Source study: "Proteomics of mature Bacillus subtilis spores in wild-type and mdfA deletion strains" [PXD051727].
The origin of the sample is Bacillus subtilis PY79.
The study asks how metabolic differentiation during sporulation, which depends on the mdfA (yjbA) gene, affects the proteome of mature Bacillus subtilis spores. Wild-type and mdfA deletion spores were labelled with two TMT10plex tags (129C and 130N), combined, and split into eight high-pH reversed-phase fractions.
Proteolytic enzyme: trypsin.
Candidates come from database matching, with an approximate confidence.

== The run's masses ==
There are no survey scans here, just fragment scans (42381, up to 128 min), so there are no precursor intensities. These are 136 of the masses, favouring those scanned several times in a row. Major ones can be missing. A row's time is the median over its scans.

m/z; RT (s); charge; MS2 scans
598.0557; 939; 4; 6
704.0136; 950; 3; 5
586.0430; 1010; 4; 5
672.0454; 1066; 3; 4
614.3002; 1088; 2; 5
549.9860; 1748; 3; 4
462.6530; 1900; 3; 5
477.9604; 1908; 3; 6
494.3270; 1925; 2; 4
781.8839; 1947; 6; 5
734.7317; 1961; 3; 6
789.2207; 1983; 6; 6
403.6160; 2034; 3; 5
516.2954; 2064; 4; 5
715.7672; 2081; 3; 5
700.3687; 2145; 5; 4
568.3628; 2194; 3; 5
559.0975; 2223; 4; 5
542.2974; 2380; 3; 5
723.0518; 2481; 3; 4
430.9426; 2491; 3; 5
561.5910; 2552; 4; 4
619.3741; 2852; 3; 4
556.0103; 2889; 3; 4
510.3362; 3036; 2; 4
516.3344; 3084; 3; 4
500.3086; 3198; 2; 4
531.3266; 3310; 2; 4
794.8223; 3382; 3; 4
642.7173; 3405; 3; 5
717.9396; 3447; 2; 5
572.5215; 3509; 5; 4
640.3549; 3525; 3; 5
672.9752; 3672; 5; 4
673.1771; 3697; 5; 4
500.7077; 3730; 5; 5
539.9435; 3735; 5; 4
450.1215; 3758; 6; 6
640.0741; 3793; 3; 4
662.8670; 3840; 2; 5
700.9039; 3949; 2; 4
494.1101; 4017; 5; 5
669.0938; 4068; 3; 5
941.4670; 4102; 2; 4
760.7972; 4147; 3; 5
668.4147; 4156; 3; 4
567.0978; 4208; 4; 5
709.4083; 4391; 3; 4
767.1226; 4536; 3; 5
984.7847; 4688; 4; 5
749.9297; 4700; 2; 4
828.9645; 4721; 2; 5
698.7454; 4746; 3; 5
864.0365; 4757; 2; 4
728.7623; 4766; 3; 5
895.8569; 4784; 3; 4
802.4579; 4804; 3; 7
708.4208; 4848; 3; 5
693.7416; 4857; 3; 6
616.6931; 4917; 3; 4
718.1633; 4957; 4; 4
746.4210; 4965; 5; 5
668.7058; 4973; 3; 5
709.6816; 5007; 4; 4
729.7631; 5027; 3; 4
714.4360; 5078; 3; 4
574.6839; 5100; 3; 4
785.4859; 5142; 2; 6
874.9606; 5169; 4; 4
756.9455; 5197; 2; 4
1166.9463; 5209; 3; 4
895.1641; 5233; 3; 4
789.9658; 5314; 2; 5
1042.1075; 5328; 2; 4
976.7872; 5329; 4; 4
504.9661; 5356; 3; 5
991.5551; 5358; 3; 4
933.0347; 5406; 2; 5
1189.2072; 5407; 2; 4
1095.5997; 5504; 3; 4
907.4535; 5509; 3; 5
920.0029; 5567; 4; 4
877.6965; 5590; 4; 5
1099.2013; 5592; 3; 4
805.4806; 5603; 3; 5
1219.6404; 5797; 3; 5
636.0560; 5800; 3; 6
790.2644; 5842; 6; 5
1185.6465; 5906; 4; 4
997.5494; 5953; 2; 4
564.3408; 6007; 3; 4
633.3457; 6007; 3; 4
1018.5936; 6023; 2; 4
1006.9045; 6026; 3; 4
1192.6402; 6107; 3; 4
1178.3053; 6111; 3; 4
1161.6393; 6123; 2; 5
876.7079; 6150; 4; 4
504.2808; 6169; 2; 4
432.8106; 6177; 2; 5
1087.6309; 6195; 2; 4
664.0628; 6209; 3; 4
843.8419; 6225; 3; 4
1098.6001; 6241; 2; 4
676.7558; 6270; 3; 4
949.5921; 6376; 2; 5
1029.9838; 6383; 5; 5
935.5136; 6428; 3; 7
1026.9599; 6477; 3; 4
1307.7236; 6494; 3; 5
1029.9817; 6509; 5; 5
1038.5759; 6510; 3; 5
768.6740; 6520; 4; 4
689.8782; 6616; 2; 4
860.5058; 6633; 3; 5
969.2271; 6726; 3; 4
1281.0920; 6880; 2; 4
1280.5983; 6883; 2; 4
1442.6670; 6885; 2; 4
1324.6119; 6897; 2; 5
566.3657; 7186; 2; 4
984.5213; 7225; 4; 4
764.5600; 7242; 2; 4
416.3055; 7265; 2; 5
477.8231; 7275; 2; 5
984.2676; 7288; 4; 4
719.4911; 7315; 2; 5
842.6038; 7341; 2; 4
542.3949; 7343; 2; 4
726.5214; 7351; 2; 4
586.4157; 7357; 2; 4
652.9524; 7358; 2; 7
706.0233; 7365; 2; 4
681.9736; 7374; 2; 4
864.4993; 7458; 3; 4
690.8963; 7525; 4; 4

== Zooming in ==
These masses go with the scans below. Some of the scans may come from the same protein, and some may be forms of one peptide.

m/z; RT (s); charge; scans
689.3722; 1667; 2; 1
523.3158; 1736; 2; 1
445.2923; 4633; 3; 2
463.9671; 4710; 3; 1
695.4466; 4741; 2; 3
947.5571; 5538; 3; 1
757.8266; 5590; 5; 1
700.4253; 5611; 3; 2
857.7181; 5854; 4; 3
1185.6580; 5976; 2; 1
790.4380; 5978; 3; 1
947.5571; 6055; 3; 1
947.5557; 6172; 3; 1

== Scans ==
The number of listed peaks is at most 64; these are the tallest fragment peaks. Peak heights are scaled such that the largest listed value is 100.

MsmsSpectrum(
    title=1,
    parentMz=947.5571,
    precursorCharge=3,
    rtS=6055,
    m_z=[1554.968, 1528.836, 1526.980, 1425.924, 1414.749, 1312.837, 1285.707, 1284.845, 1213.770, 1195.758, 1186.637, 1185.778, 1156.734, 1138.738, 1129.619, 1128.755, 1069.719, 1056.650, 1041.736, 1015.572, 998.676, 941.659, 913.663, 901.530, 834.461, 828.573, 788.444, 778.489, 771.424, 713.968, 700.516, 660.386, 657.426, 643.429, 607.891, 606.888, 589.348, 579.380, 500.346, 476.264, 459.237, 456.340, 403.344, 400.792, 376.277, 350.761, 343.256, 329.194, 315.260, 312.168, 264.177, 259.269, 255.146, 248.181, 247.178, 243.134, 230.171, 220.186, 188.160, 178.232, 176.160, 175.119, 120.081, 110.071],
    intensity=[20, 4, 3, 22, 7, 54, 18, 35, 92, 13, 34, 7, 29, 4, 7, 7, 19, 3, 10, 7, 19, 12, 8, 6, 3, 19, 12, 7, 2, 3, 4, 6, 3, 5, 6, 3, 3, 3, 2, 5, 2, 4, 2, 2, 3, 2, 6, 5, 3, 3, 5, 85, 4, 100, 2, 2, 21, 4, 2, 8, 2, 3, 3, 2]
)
Matched peaks:
1213.770 b8
1312.837 b9
1284.845 a9
1186.637 y11
1425.924 b10
230.171 whole tag
1554.968 b11
1069.719 b6
828.573 b3
998.676 b5
1285.707 y12
1195.758 b8-H2O
941.659 b4
788.444 y7
913.663 a4
1185.778 a8
1414.749 y13
1015.572 y9
1129.619 y10
901.530 y8
660.386 y6
343.256 b1
476.264 y4
329.194 y3
1138.738 b7-H2O
700.516 b2
255.146 y2-NH3
315.260 a1
312.168 y3-NH3
589.348 y5
1526.980 a11
175.119 y1
120.081 Imm-F
243.134 LE internal
771.424 y7-NH3
459.237 y4-NH3
350.761 b2++
Candidate sequences:
#1 [TMT6plex]-LK[TMT6plex]QLGASGVLEVGNNIQAIFGPR at M+1 - 99%

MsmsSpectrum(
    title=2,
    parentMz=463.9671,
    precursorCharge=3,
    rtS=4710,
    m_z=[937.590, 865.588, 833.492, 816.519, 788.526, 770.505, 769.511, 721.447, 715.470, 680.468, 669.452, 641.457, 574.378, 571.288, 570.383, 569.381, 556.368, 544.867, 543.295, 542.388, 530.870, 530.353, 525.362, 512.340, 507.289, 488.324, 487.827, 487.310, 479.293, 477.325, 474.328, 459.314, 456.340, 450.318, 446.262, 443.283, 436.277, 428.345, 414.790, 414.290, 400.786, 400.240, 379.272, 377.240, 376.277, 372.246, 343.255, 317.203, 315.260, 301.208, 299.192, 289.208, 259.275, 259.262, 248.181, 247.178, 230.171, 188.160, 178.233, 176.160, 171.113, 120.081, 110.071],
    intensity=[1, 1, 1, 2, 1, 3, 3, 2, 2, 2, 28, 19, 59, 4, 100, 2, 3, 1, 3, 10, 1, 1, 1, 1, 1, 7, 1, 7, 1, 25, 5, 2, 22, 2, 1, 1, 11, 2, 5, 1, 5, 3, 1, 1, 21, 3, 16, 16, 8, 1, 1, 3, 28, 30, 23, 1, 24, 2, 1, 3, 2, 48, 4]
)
Matched peaks:
570.383 b3
574.378 y3
120.081 Imm-F
669.452 b4
477.325 y2
230.171 whole tag
456.340 b2
376.277 y1
641.457 a4
343.255 b1
542.388 a3
315.260 a1
556.368 y3-H2O
459.314 y2-H2O
721.447 y4
428.345 a2
816.519 b5
788.526 a5
Candidate sequences:
#1 [TMT6plex]-ILNVFPTK[TMT6plex] - 99%

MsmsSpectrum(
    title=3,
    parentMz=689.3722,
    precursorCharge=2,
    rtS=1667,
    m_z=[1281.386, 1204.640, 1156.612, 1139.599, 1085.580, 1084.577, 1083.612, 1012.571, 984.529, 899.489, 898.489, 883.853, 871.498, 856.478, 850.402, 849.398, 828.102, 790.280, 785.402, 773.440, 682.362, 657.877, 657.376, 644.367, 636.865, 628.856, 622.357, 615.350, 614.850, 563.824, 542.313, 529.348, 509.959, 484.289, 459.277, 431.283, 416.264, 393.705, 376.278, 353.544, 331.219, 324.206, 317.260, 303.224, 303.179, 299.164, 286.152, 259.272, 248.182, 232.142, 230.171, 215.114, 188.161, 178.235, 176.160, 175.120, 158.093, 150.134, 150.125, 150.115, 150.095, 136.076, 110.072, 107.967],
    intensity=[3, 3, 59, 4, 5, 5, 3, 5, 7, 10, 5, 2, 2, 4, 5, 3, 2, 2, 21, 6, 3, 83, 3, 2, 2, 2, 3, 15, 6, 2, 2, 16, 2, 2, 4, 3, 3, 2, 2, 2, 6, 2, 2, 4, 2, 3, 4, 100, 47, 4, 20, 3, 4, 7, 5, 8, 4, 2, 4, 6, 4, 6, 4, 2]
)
Matched peaks:
785.402 b5-CH4SO
230.171 whole tag
529.348 y5
175.120 y1
331.219 b1
898.489 b6-CH4SO
303.224 a1
459.277 b2
286.152 y3-NH3
232.142 y2
158.093 y1-NH3
431.283 a2
215.114 y2-NH3
416.264 y4
657.376 precursor-CH4SO++
849.398 b5
303.179 y3
542.313 b3-CH4SO
Candidate sequences:
#1 [TMT6plex]-TQM[Oxidation]QDIIAGR - 90%

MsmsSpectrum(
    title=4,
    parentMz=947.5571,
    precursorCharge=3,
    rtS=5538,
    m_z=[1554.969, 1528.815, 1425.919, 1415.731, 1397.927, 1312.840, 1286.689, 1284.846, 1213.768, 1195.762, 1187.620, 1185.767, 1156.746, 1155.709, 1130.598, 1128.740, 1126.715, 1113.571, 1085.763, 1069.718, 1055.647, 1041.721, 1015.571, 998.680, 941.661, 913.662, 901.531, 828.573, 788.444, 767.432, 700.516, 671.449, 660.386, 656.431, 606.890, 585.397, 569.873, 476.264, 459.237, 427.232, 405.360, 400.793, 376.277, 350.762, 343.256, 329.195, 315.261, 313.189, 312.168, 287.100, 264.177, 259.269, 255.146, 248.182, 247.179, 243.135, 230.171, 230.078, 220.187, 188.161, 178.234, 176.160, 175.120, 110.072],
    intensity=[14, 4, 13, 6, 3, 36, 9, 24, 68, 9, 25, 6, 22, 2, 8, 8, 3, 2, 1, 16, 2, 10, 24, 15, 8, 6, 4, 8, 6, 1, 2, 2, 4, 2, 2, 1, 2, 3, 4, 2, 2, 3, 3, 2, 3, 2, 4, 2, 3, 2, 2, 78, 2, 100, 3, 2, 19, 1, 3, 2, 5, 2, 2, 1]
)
Matched peaks:
1213.768 b8
1312.840 b9
1187.620 y11
1015.571 y9
1284.846 a9
1156.746 b7
230.171 whole tag
1069.718 b6
998.680 b5
1554.969 b11
1425.919 b10
1041.721 a6
1286.689 y12
1195.762 b8-H2O
828.573 b3
941.661 b4
1130.598 y10
1415.731 y13
788.444 y7
913.662 a4
901.531 y8
459.237 y4-NH3
1528.815 y14
660.386 y6
315.261 a1
1397.927 a10
343.256 b1
476.264 y4
312.168 y3-NH3
329.195 y3
700.516 b2
350.762 b2++
569.873 b7-H2O++
255.146 y2-NH3
427.232 NIQA internal
175.120 y1
287.100 GN[Deamidated]N internal
1113.571 y10-NH3
656.431 K[TMT6plex]QLG internal
243.135 LE internal
313.189 IQA internal
230.078 N[Deamidated]N internal
Candidate sequences:
#1 [TMT6plex]-LK[TMT6plex]QLGASGVLEVGN[Deamidated]NIQAIFGPR - 95%

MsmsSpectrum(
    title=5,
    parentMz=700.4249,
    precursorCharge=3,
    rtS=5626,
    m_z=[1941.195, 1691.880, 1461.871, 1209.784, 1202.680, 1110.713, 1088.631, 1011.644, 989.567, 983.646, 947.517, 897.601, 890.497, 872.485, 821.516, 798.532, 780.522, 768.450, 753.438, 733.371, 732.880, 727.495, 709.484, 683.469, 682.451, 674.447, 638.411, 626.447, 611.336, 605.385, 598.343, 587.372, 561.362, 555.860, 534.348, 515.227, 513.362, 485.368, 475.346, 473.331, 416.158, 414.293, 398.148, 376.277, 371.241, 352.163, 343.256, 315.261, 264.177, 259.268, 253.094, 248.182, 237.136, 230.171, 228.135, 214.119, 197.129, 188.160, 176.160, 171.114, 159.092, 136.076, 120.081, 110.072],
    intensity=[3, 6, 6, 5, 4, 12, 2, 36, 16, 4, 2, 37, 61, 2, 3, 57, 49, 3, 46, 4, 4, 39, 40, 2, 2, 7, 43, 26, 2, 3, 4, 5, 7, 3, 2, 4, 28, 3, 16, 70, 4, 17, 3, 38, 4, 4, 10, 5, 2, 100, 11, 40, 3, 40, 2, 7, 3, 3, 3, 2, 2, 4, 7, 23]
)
Matched peaks:
890.497 y5
798.532 b6
780.522 b6-H2O
753.438 y4
638.411 y3
709.484 b5-H2O
230.171 whole tag
727.495 b5
376.277 y1
897.601 b7
1011.644 b8
513.362 b3
626.447 b4
110.072 Imm-H
414.293 b2
989.567 y6
475.346 y2
1110.713 b9
253.094 HD internal
343.256 b1
214.119 VN internal
1461.871 b12
315.261 a1
1209.784 b10
1202.680 y8
136.076 Imm-Y
515.227 VHDY internal
416.158 HDY internal
983.646 a8
352.163 VHD internal
237.136 VH internal
485.368 a3
872.485 y5-H2O
1088.631 y7
171.114 AV internal
Candidate sequences:
#1 [TMT6plex]-LAVLTAVNVVHDYVK[TMT6plex] - 99%

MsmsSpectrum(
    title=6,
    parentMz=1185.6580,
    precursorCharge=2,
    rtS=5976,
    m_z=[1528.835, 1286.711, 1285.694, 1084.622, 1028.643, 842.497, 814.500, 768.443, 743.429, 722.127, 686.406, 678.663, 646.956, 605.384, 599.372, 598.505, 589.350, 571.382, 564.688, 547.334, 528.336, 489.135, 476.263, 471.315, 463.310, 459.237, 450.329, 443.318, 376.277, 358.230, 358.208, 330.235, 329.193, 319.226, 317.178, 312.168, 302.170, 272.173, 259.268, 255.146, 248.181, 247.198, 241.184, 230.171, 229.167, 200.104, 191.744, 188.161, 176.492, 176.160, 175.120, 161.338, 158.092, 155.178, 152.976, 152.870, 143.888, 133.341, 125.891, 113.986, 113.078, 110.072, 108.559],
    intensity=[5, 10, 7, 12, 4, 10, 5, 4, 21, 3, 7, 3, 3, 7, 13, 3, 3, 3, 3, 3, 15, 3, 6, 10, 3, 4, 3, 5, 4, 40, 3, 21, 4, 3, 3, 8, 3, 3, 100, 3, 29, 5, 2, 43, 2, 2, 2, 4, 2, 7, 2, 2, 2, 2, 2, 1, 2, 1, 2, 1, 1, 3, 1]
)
Matched peaks:
230.171 whole tag
358.230 b1
330.235 a1
743.429 b6
528.336 b3
599.372 b4
1084.622 b9
471.315 b2
842.497 b7
312.168 y3-NH3
686.406 b5
476.263 y4
814.500 a7
443.318 a2
459.237 y4-NH3
329.193 y3
255.146 y2-NH3
272.173 y2
571.382 a4
589.350 y5
175.120 y1
158.092 y1-NH3
Candidate sequences:
#1 [TMT6plex]-QLGASGVLEVGNNIQAIFGPR at M+1 - 45%
#2 [TMT6plex]-QLGASGVLEVGN[Deamidated]NIQAIFGPR - 25%
#3 [TMT6plex]-QLGASGVLEVGNN[Deamidated]IQAIFGPR - 15%
#4 [TMT6plex]-QLGASGVLEVGNNIQ[Deamidated]AIFGPR - 10%

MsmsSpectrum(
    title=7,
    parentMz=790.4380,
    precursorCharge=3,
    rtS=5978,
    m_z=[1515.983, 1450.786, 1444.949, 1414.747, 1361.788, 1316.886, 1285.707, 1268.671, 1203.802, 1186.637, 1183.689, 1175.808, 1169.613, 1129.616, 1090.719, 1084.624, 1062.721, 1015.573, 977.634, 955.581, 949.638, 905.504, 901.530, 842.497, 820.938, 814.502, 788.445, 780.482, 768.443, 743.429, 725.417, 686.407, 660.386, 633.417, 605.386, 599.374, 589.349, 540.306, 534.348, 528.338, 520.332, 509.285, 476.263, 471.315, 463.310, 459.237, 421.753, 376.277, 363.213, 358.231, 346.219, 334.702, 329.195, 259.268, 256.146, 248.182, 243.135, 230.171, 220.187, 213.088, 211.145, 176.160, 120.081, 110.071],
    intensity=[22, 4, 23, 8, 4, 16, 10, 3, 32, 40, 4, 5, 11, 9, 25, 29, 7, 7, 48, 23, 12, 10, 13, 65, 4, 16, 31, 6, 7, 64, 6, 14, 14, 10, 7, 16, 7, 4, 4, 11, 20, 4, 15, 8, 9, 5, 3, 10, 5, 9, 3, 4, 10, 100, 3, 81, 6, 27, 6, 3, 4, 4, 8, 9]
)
Relative to scan 4, the neutral mass is about 471.36 Da lighter. Recurring here: scan 4's y3, y4, y6, y7, y8 and y9.
Matched peaks:
842.497 b7
743.429 b6
1186.637 y11
788.445 y7
1084.624 b9
230.171 whole tag
955.581 b8
814.502 a7
599.374 b4
476.263 y4
660.386 y6
686.407 b5
901.530 y8
1169.613 y11-NH3
528.338 b3
1285.707 y12
329.195 y3
358.231 b1
1129.616 y10
120.081 Imm-F
471.315 b2
1414.747 y13
1015.573 y9
589.349 y5
243.135 LE internal
725.417 b6-H2O
459.237 y4-NH3
1183.689 b10
1450.786 b13-H2O
1268.671 y12-NH3
Candidate sequences:
#1 [TMT6plex]-QLGASGVLEVGNNIQAIFGPR - 90%

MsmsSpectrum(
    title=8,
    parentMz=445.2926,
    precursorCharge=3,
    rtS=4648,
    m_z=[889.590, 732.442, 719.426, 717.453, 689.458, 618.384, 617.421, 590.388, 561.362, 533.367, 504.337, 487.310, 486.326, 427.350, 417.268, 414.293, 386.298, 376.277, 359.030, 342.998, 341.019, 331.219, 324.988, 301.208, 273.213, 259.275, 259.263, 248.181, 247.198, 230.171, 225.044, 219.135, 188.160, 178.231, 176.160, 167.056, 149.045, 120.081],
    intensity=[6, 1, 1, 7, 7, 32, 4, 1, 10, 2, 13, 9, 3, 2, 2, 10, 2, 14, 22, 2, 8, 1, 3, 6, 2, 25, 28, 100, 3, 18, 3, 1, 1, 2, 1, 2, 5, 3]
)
Matched peaks:
618.384 b4
230.171 whole tag
376.277 y1
504.337 y2
561.362 b3
414.293 b2
487.310 y2-NH3
689.458 a5
717.453 b5
301.208 b1
617.421 y3
486.326 y2-H2O
120.081 Imm-F
273.213 a1
386.298 a2
533.367 a3
590.388 a4
Candidate sequences:
#1 [TMT6plex]-ALFGVLQK[TMT6plex] - 99%

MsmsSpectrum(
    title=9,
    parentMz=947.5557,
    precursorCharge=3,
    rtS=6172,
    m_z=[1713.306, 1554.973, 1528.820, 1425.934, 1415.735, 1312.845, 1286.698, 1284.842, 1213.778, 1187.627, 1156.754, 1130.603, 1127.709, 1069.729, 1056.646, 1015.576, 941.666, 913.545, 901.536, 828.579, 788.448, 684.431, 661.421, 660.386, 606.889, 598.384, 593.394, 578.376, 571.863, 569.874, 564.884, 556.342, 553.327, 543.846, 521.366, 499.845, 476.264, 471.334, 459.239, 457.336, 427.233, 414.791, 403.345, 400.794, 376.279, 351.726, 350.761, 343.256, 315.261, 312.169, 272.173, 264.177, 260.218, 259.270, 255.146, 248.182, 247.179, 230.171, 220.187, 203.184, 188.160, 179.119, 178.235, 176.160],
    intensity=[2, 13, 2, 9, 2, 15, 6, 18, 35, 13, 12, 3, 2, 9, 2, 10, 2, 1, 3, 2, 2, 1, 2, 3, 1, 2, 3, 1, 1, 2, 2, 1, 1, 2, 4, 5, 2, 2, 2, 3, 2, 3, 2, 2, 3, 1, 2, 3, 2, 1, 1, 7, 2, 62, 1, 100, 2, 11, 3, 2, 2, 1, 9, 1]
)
The same precursor as scan 4, but 11 min later. Shared peaks include scan 4's y7, y8, y9, y10, y11, y12, y13 and y14.
Matched peaks:
1213.778 b8
1284.842 a9
1312.845 b9
1554.973 b11
1187.627 y11
1156.754 b7
230.171 whole tag
1015.576 y9
1425.934 b10
1069.729 b6
1286.698 y12
499.845 b5++
414.791 b3++
343.256 b1
660.386 y6
901.536 y8
1130.603 y10
828.579 b3
598.384 b8-H2O++
1528.820 y14
315.261 a1
788.448 y7
471.334 b4++
350.761 b2++
1415.735 y13
569.874 b7-H2O++
941.666 b4
459.239 y4-NH3
476.264 y4
427.233 NIQA internal
312.169 y3-NH3
913.545 b14++
272.173 y2
255.146 y2-NH3
Candidate sequences:
#1 [TMT6plex]-LK[TMT6plex]QLGASGVLEVGN[Deamidated]NIQAIFGPR - 99%

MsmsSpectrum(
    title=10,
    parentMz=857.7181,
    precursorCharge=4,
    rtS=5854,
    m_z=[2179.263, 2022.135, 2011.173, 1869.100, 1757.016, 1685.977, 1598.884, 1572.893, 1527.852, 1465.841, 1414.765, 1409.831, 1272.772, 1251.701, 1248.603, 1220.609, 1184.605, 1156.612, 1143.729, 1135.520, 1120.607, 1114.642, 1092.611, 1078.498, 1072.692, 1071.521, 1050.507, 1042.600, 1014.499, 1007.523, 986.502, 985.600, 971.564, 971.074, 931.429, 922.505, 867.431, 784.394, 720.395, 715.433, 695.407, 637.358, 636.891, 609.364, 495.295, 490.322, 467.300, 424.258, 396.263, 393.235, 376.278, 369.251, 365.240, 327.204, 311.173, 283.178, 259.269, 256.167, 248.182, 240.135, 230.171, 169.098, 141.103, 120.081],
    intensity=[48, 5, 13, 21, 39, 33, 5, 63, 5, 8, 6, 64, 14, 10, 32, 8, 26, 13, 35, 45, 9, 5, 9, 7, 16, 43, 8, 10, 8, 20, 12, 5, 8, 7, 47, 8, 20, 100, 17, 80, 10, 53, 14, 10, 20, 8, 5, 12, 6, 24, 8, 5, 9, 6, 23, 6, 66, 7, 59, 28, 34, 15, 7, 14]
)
Matched peaks:
784.394 b4
715.433 y4
1409.831 y8
1572.893 y9
637.358 b3
931.429 b5
1135.520 b7
1071.521 b7-CH4SO
1757.016 y11
1143.729 y6
230.171 whole tag
1685.977 y10
1248.603 b8
240.135 PAA internal
1184.605 b8-CH4SO
393.235 b1
311.173 PAAA internal
495.295 PAAALA internal
867.431 b5-CH4SO
720.395 b4-CH4SO
1072.692 y5
169.098 PA internal
636.891 y7++
1272.772 y7
120.081 Imm-F
424.258 PAAAL internal
695.407 HEAK[TMT6plex] internal
609.364 a3
365.240 a1
376.278 y1
1014.499 b6-CH4SO
490.322 y2
1220.609 a8
1050.507 a6
141.103 PA-CO internal
1078.498 b6
971.074 y13++
256.167 AAL internal
327.204 AAAL internal
369.251 ALAI internal
Candidate sequences:
#1 [TMT6plex]-YPFM[Oxidation]M[Oxidation]FGLPAAALAIYHEAK[TMT6plex]PQNK[TMT6plex] - 99%

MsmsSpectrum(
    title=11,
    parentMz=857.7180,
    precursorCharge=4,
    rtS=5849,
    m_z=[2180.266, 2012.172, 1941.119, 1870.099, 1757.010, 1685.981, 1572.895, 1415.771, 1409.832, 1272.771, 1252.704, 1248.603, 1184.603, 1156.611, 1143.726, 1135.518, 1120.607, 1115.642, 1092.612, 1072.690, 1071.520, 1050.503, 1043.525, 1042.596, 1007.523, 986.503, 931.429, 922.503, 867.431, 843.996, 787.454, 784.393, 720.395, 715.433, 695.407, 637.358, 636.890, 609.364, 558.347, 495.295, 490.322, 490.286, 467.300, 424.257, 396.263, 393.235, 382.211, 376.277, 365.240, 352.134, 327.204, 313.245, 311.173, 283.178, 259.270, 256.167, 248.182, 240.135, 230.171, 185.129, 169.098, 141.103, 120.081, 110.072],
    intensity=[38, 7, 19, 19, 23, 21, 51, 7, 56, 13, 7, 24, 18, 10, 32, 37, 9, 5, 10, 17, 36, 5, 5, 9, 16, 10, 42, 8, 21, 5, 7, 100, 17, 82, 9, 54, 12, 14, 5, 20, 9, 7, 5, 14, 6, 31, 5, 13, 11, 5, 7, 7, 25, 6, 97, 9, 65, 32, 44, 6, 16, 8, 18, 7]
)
The same precursor as scan 10 and at about the same time. Recurring here: that scan's y5, y6, y7, y7++, y8, y9, y10 and y11.
Matched peaks:
784.393 b4
715.433 y4
1409.832 y8
637.358 b3
1572.895 y9
230.171 whole tag
931.429 b5
2180.266 y16
1135.518 b7
1071.520 b7-CH4SO
1143.726 y6
240.135 PAA internal
393.235 b1
311.173 PAAA internal
1248.603 b8
1757.010 y11
1685.981 y10
867.431 b5-CH4SO
495.295 PAAALA internal
1870.099 y12
1184.603 b8-CH4SO
120.081 Imm-F
720.395 b4-CH4SO
1072.690 y5
169.098 PA internal
424.257 PAAAL internal
609.364 a3
1272.771 y7
376.277 y1
636.890 y7++
365.240 a1
695.407 HEAK[TMT6plex] internal
490.322 y2
256.167 AAL internal
141.103 PA-CO internal
110.072 Imm-H
2012.172 y14
327.204 AAAL internal
490.286 b2
185.129 AL internal
558.347 EAK[TMT6plex] internal
352.134 M[Oxidation]FG internal
Candidate sequences:
#1 [TMT6plex]-YPFM[Oxidation]M[Oxidation]FGLPAAALAIYHEAK[TMT6plex]PQNK[TMT6plex] - 99%

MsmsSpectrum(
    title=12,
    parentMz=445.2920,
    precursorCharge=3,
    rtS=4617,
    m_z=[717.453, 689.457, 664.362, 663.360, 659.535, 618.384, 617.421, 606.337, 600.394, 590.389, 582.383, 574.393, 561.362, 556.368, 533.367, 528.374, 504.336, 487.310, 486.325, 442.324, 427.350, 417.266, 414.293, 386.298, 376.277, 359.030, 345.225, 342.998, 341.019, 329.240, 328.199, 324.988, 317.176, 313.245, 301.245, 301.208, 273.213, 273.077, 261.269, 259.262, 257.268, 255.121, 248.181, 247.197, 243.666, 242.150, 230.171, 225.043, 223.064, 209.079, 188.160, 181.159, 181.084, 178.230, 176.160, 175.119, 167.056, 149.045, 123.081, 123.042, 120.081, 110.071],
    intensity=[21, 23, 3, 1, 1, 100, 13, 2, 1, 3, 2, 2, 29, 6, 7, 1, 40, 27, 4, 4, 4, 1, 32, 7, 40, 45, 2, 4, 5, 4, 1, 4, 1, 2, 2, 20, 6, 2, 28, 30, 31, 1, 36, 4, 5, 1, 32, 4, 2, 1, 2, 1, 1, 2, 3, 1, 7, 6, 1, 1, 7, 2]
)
The same precursor as scan 8. Recurring here: scan 8's b1, b2, b3, b4, b5, y1, y2 and y3.
Matched peaks:
618.384 b4
504.336 y2
376.277 y1
230.171 whole tag
414.293 b2
561.362 b3
487.310 y2-NH3
689.457 a5
717.453 b5
301.208 b1
617.421 y3
120.081 Imm-F
386.298 a2
533.367 a3
273.213 a1
486.325 y2-H2O
590.389 a4
345.225 y7+++
600.394 y3-NH3
242.150 LQ internal
Candidate sequences:
#1 [TMT6plex]-ALFGVLQK[TMT6plex] - 99%

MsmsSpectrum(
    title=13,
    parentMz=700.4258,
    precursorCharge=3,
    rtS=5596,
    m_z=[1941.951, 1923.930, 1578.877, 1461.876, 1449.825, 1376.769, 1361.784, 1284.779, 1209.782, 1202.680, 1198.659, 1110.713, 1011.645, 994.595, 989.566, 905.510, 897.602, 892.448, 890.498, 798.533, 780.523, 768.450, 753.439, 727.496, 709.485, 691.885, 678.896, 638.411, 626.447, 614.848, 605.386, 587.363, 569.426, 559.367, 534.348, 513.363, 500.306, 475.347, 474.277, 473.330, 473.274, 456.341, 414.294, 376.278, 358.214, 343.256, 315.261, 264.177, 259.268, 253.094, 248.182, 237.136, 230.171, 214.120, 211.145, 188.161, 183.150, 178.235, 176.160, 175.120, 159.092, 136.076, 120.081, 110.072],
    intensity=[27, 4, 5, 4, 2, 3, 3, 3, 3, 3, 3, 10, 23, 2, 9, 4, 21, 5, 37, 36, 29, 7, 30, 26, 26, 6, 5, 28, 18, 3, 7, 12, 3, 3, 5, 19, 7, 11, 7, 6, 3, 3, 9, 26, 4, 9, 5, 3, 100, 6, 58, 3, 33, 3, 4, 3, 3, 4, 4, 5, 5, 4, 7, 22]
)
Same precursor as scan 5. The peaks in common include that scan's b12, y1, y2, y3, y4, y5, y6 and y8.
Matched peaks:
890.498 y5
798.533 b6
230.171 whole tag
753.439 y4
780.523 b6-H2O
638.411 y3
727.496 b5
709.485 b5-H2O
376.278 y1
1011.645 b8
110.072 Imm-H
897.602 b7
513.363 b3
626.447 b4
475.347 y2
1110.713 b9
989.566 y6
414.294 b2
343.256 b1
253.094 HD internal
315.261 a1
136.076 Imm-Y
1461.876 b12
214.120 VN internal
237.136 VH internal
1209.782 b10
1202.680 y8
Candidate sequences:
#1 [TMT6plex]-LAVLTAVNVVHDYVK[TMT6plex] - 99%

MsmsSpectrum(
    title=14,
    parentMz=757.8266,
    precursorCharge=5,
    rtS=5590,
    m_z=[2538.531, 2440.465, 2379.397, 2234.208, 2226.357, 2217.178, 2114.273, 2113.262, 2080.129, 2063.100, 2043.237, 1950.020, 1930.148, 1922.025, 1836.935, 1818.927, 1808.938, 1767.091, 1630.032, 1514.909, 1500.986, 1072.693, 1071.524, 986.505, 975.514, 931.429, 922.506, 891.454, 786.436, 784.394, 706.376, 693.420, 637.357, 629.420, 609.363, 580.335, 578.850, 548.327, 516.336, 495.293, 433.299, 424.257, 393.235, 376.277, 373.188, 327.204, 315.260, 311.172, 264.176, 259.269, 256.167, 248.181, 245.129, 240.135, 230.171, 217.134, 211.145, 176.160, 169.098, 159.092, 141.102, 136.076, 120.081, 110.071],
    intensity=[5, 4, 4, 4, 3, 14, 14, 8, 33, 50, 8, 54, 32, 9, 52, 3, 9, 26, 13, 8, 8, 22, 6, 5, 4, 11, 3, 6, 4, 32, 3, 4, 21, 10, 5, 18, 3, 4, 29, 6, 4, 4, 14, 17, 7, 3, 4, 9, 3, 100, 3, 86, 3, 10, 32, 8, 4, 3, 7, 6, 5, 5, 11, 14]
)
Against scan 10, this peptide measures about 357.25 Da heavier. Shared peaks include scan 10's b1, b3, b4, b5 and y1. Moved by the same mass: that scan's y4 to 1072.693 (y5 here), y6 to 1500.986 (y7 here), y7 to 1630.032 (y8 here), y8 to 1767.091 (y9 here), y9 to 1930.148 (y10 here).
Matched peaks:
784.394 b4
1930.148 y10
230.171 whole tag
1767.091 y9
1072.693 y5
637.357 b3
376.277 y1
110.071 Imm-H
2114.273 y12
393.235 b1
1630.032 y8
931.429 b5
120.081 Imm-F
240.135 PAA internal
311.172 PAAA internal
1500.986 y7
2043.237 y11
1071.524 b7-CH4SO
495.293 PAAALA internal
609.363 a3
136.076 Imm-Y
2440.465 y16
424.257 PAAAL internal
256.167 AAL internal
327.204 AAAL internal
Candidate sequences:
#1 [TMT6plex]-YPFM[Oxidation]M[Oxidation]FGLPAAALAIYHEAK[TMT6plex]PQNK[TMT6plex]K[TMT6plex] - 99%

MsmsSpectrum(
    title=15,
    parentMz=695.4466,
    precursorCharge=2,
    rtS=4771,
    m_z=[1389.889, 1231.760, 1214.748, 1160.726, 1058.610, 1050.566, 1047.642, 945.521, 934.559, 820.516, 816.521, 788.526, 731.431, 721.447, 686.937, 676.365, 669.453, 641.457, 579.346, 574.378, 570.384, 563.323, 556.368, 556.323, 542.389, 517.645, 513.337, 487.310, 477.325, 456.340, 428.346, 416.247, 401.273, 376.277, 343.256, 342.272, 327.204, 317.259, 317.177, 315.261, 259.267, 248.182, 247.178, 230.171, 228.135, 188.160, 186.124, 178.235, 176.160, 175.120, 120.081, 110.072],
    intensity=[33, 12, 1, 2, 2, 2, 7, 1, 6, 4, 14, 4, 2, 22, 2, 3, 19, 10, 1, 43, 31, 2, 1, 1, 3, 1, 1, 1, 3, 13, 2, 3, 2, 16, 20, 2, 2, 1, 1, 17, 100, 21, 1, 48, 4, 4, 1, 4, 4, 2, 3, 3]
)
The same neutral mass as scan 2, at another charge. Recurring here: that scan's b2, b3, b4, b5, y1, y2, y3 and y4.
Matched peaks:
230.171 whole tag
574.378 y3
1389.889 precursor
570.384 b3
721.447 y4
343.256 b1
669.453 b4
315.261 a1
376.277 y1
816.521 b5
456.340 b2
641.457 a4
1047.642 y7
934.559 y6
788.526 a5
820.516 y5
228.135 LN internal
477.325 y2
542.389 a3
120.081 Imm-F
686.937 precursor-NH3++
428.346 a2
327.204 LNV internal
556.368 y3-H2O
Candidate sequences:
#1 [TMT6plex]-ILNVFPTK[TMT6plex] - 99%

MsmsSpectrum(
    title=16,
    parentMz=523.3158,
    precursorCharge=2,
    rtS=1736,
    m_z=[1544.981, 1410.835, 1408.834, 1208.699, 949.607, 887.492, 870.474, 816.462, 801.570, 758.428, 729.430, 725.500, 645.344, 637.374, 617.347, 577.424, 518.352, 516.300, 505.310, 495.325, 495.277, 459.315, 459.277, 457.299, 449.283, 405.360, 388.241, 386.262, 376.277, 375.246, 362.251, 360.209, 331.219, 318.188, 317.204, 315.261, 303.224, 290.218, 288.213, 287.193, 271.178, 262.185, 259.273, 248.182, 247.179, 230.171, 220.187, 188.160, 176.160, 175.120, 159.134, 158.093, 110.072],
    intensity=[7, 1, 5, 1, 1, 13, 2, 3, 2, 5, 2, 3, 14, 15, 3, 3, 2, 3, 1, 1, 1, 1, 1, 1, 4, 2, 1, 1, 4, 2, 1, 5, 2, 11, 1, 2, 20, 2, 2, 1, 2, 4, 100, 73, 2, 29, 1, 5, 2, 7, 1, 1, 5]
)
Matched peaks:
230.171 whole tag
645.344 b5
175.120 y1
758.428 b6
617.347 a5
516.300 b4
729.430 y7
271.178 y2-NH3
459.277 b3
158.093 y1-NH3
317.204 b1
388.241 b2
Candidate sequences:
#1 [TMT6plex]-SAAGEIIR - 90%

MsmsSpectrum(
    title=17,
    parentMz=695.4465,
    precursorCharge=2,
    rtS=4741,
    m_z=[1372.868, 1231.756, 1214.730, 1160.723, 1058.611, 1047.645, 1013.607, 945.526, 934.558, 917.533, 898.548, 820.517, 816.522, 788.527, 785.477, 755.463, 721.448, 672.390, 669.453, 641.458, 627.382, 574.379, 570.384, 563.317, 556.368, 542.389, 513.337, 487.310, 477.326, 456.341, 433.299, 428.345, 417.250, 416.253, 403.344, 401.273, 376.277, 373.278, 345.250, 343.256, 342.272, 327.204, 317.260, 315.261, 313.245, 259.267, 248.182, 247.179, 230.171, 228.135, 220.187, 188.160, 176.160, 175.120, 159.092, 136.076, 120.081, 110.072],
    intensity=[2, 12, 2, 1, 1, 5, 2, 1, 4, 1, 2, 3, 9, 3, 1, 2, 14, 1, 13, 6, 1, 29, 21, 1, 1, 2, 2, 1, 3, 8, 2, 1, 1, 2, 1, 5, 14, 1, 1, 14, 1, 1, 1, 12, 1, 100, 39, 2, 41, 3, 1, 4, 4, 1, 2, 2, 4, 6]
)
The same precursor as scan 15. The peaks in common include that scan's b5, y1, y2, y3, y4, y5, y6 and y7.
Matched peaks:
230.171 whole tag
574.379 y3
570.384 b3
721.448 y4
343.256 b1
376.277 y1
669.453 b4
315.261 a1
816.522 b5
456.341 b2
641.458 a4
1047.645 y7
120.081 Imm-F
934.558 y6
788.527 a5
820.517 y5
477.326 y2
542.389 a3
556.368 y3-H2O
327.204 LNV internal
428.345 a2
917.533 y6-NH3
Candidate sequences:
#1 [TMT6plex]-ILNVFPTK[TMT6plex] - 99%

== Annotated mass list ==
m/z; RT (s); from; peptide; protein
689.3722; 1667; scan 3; [TMT6plex]-TQM[Oxidation]QDIIAGR; ptsG
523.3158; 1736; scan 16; [TMT6plex]-SAAGEIIR; ptsG
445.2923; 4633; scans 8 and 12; [TMT6plex]-ALFGVLQK[TMT6plex]; ptsG
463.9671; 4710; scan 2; [TMT6plex]-ILNVFPTK[TMT6plex]; ptsG
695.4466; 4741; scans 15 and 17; [TMT6plex]-ILNVFPTK[TMT6plex]; ptsG
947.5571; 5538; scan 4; [TMT6plex]-LK[TMT6plex]QLGASGVLEVGN[Deamidated]NIQAIFGPR; ptsG
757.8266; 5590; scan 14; [TMT6plex]-YPFM[Oxidation]M[Oxidation]FGLPAAALAIYHEAK[TMT6plex]PQNK[TMT6plex]K[TMT6plex]; ptsG
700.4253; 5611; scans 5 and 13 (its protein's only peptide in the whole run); [TMT6plex]-LAVLTAVNVVHDYVK[TMT6plex]; zapA (rests on one peptide)
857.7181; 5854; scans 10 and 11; [TMT6plex]-YPFM[Oxidation]M[Oxidation]FGLPAAALAIYHEAK[TMT6plex]PQNK[TMT6plex]; ptsG
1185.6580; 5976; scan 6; [TMT6plex]-QLGASGVLEVGNNIQAIFGPR at M+1 (uncertain); ptsG
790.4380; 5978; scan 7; [TMT6plex]-QLGASGVLEVGNNIQAIFGPR; ptsG
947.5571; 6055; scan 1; [TMT6plex]-LK[TMT6plex]QLGASGVLEVGNNIQAIFGPR at M+1; ptsG
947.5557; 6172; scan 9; [TMT6plex]-LK[TMT6plex]QLGASGVLEVGN[Deamidated]NIQAIFGPR; ptsG

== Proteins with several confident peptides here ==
- Scans 1, 2, 3, 4, 6, 7, 8, 9, 10, 11, 12, 14, 15, 16 and 17: 8 peptides of PTS system glucose-specific EIICBA component (ptsG, P20166). These scans cover residues 4-11, 255-262, 288-312, 480-502, 508-517 and 597-604 of its 699 residues.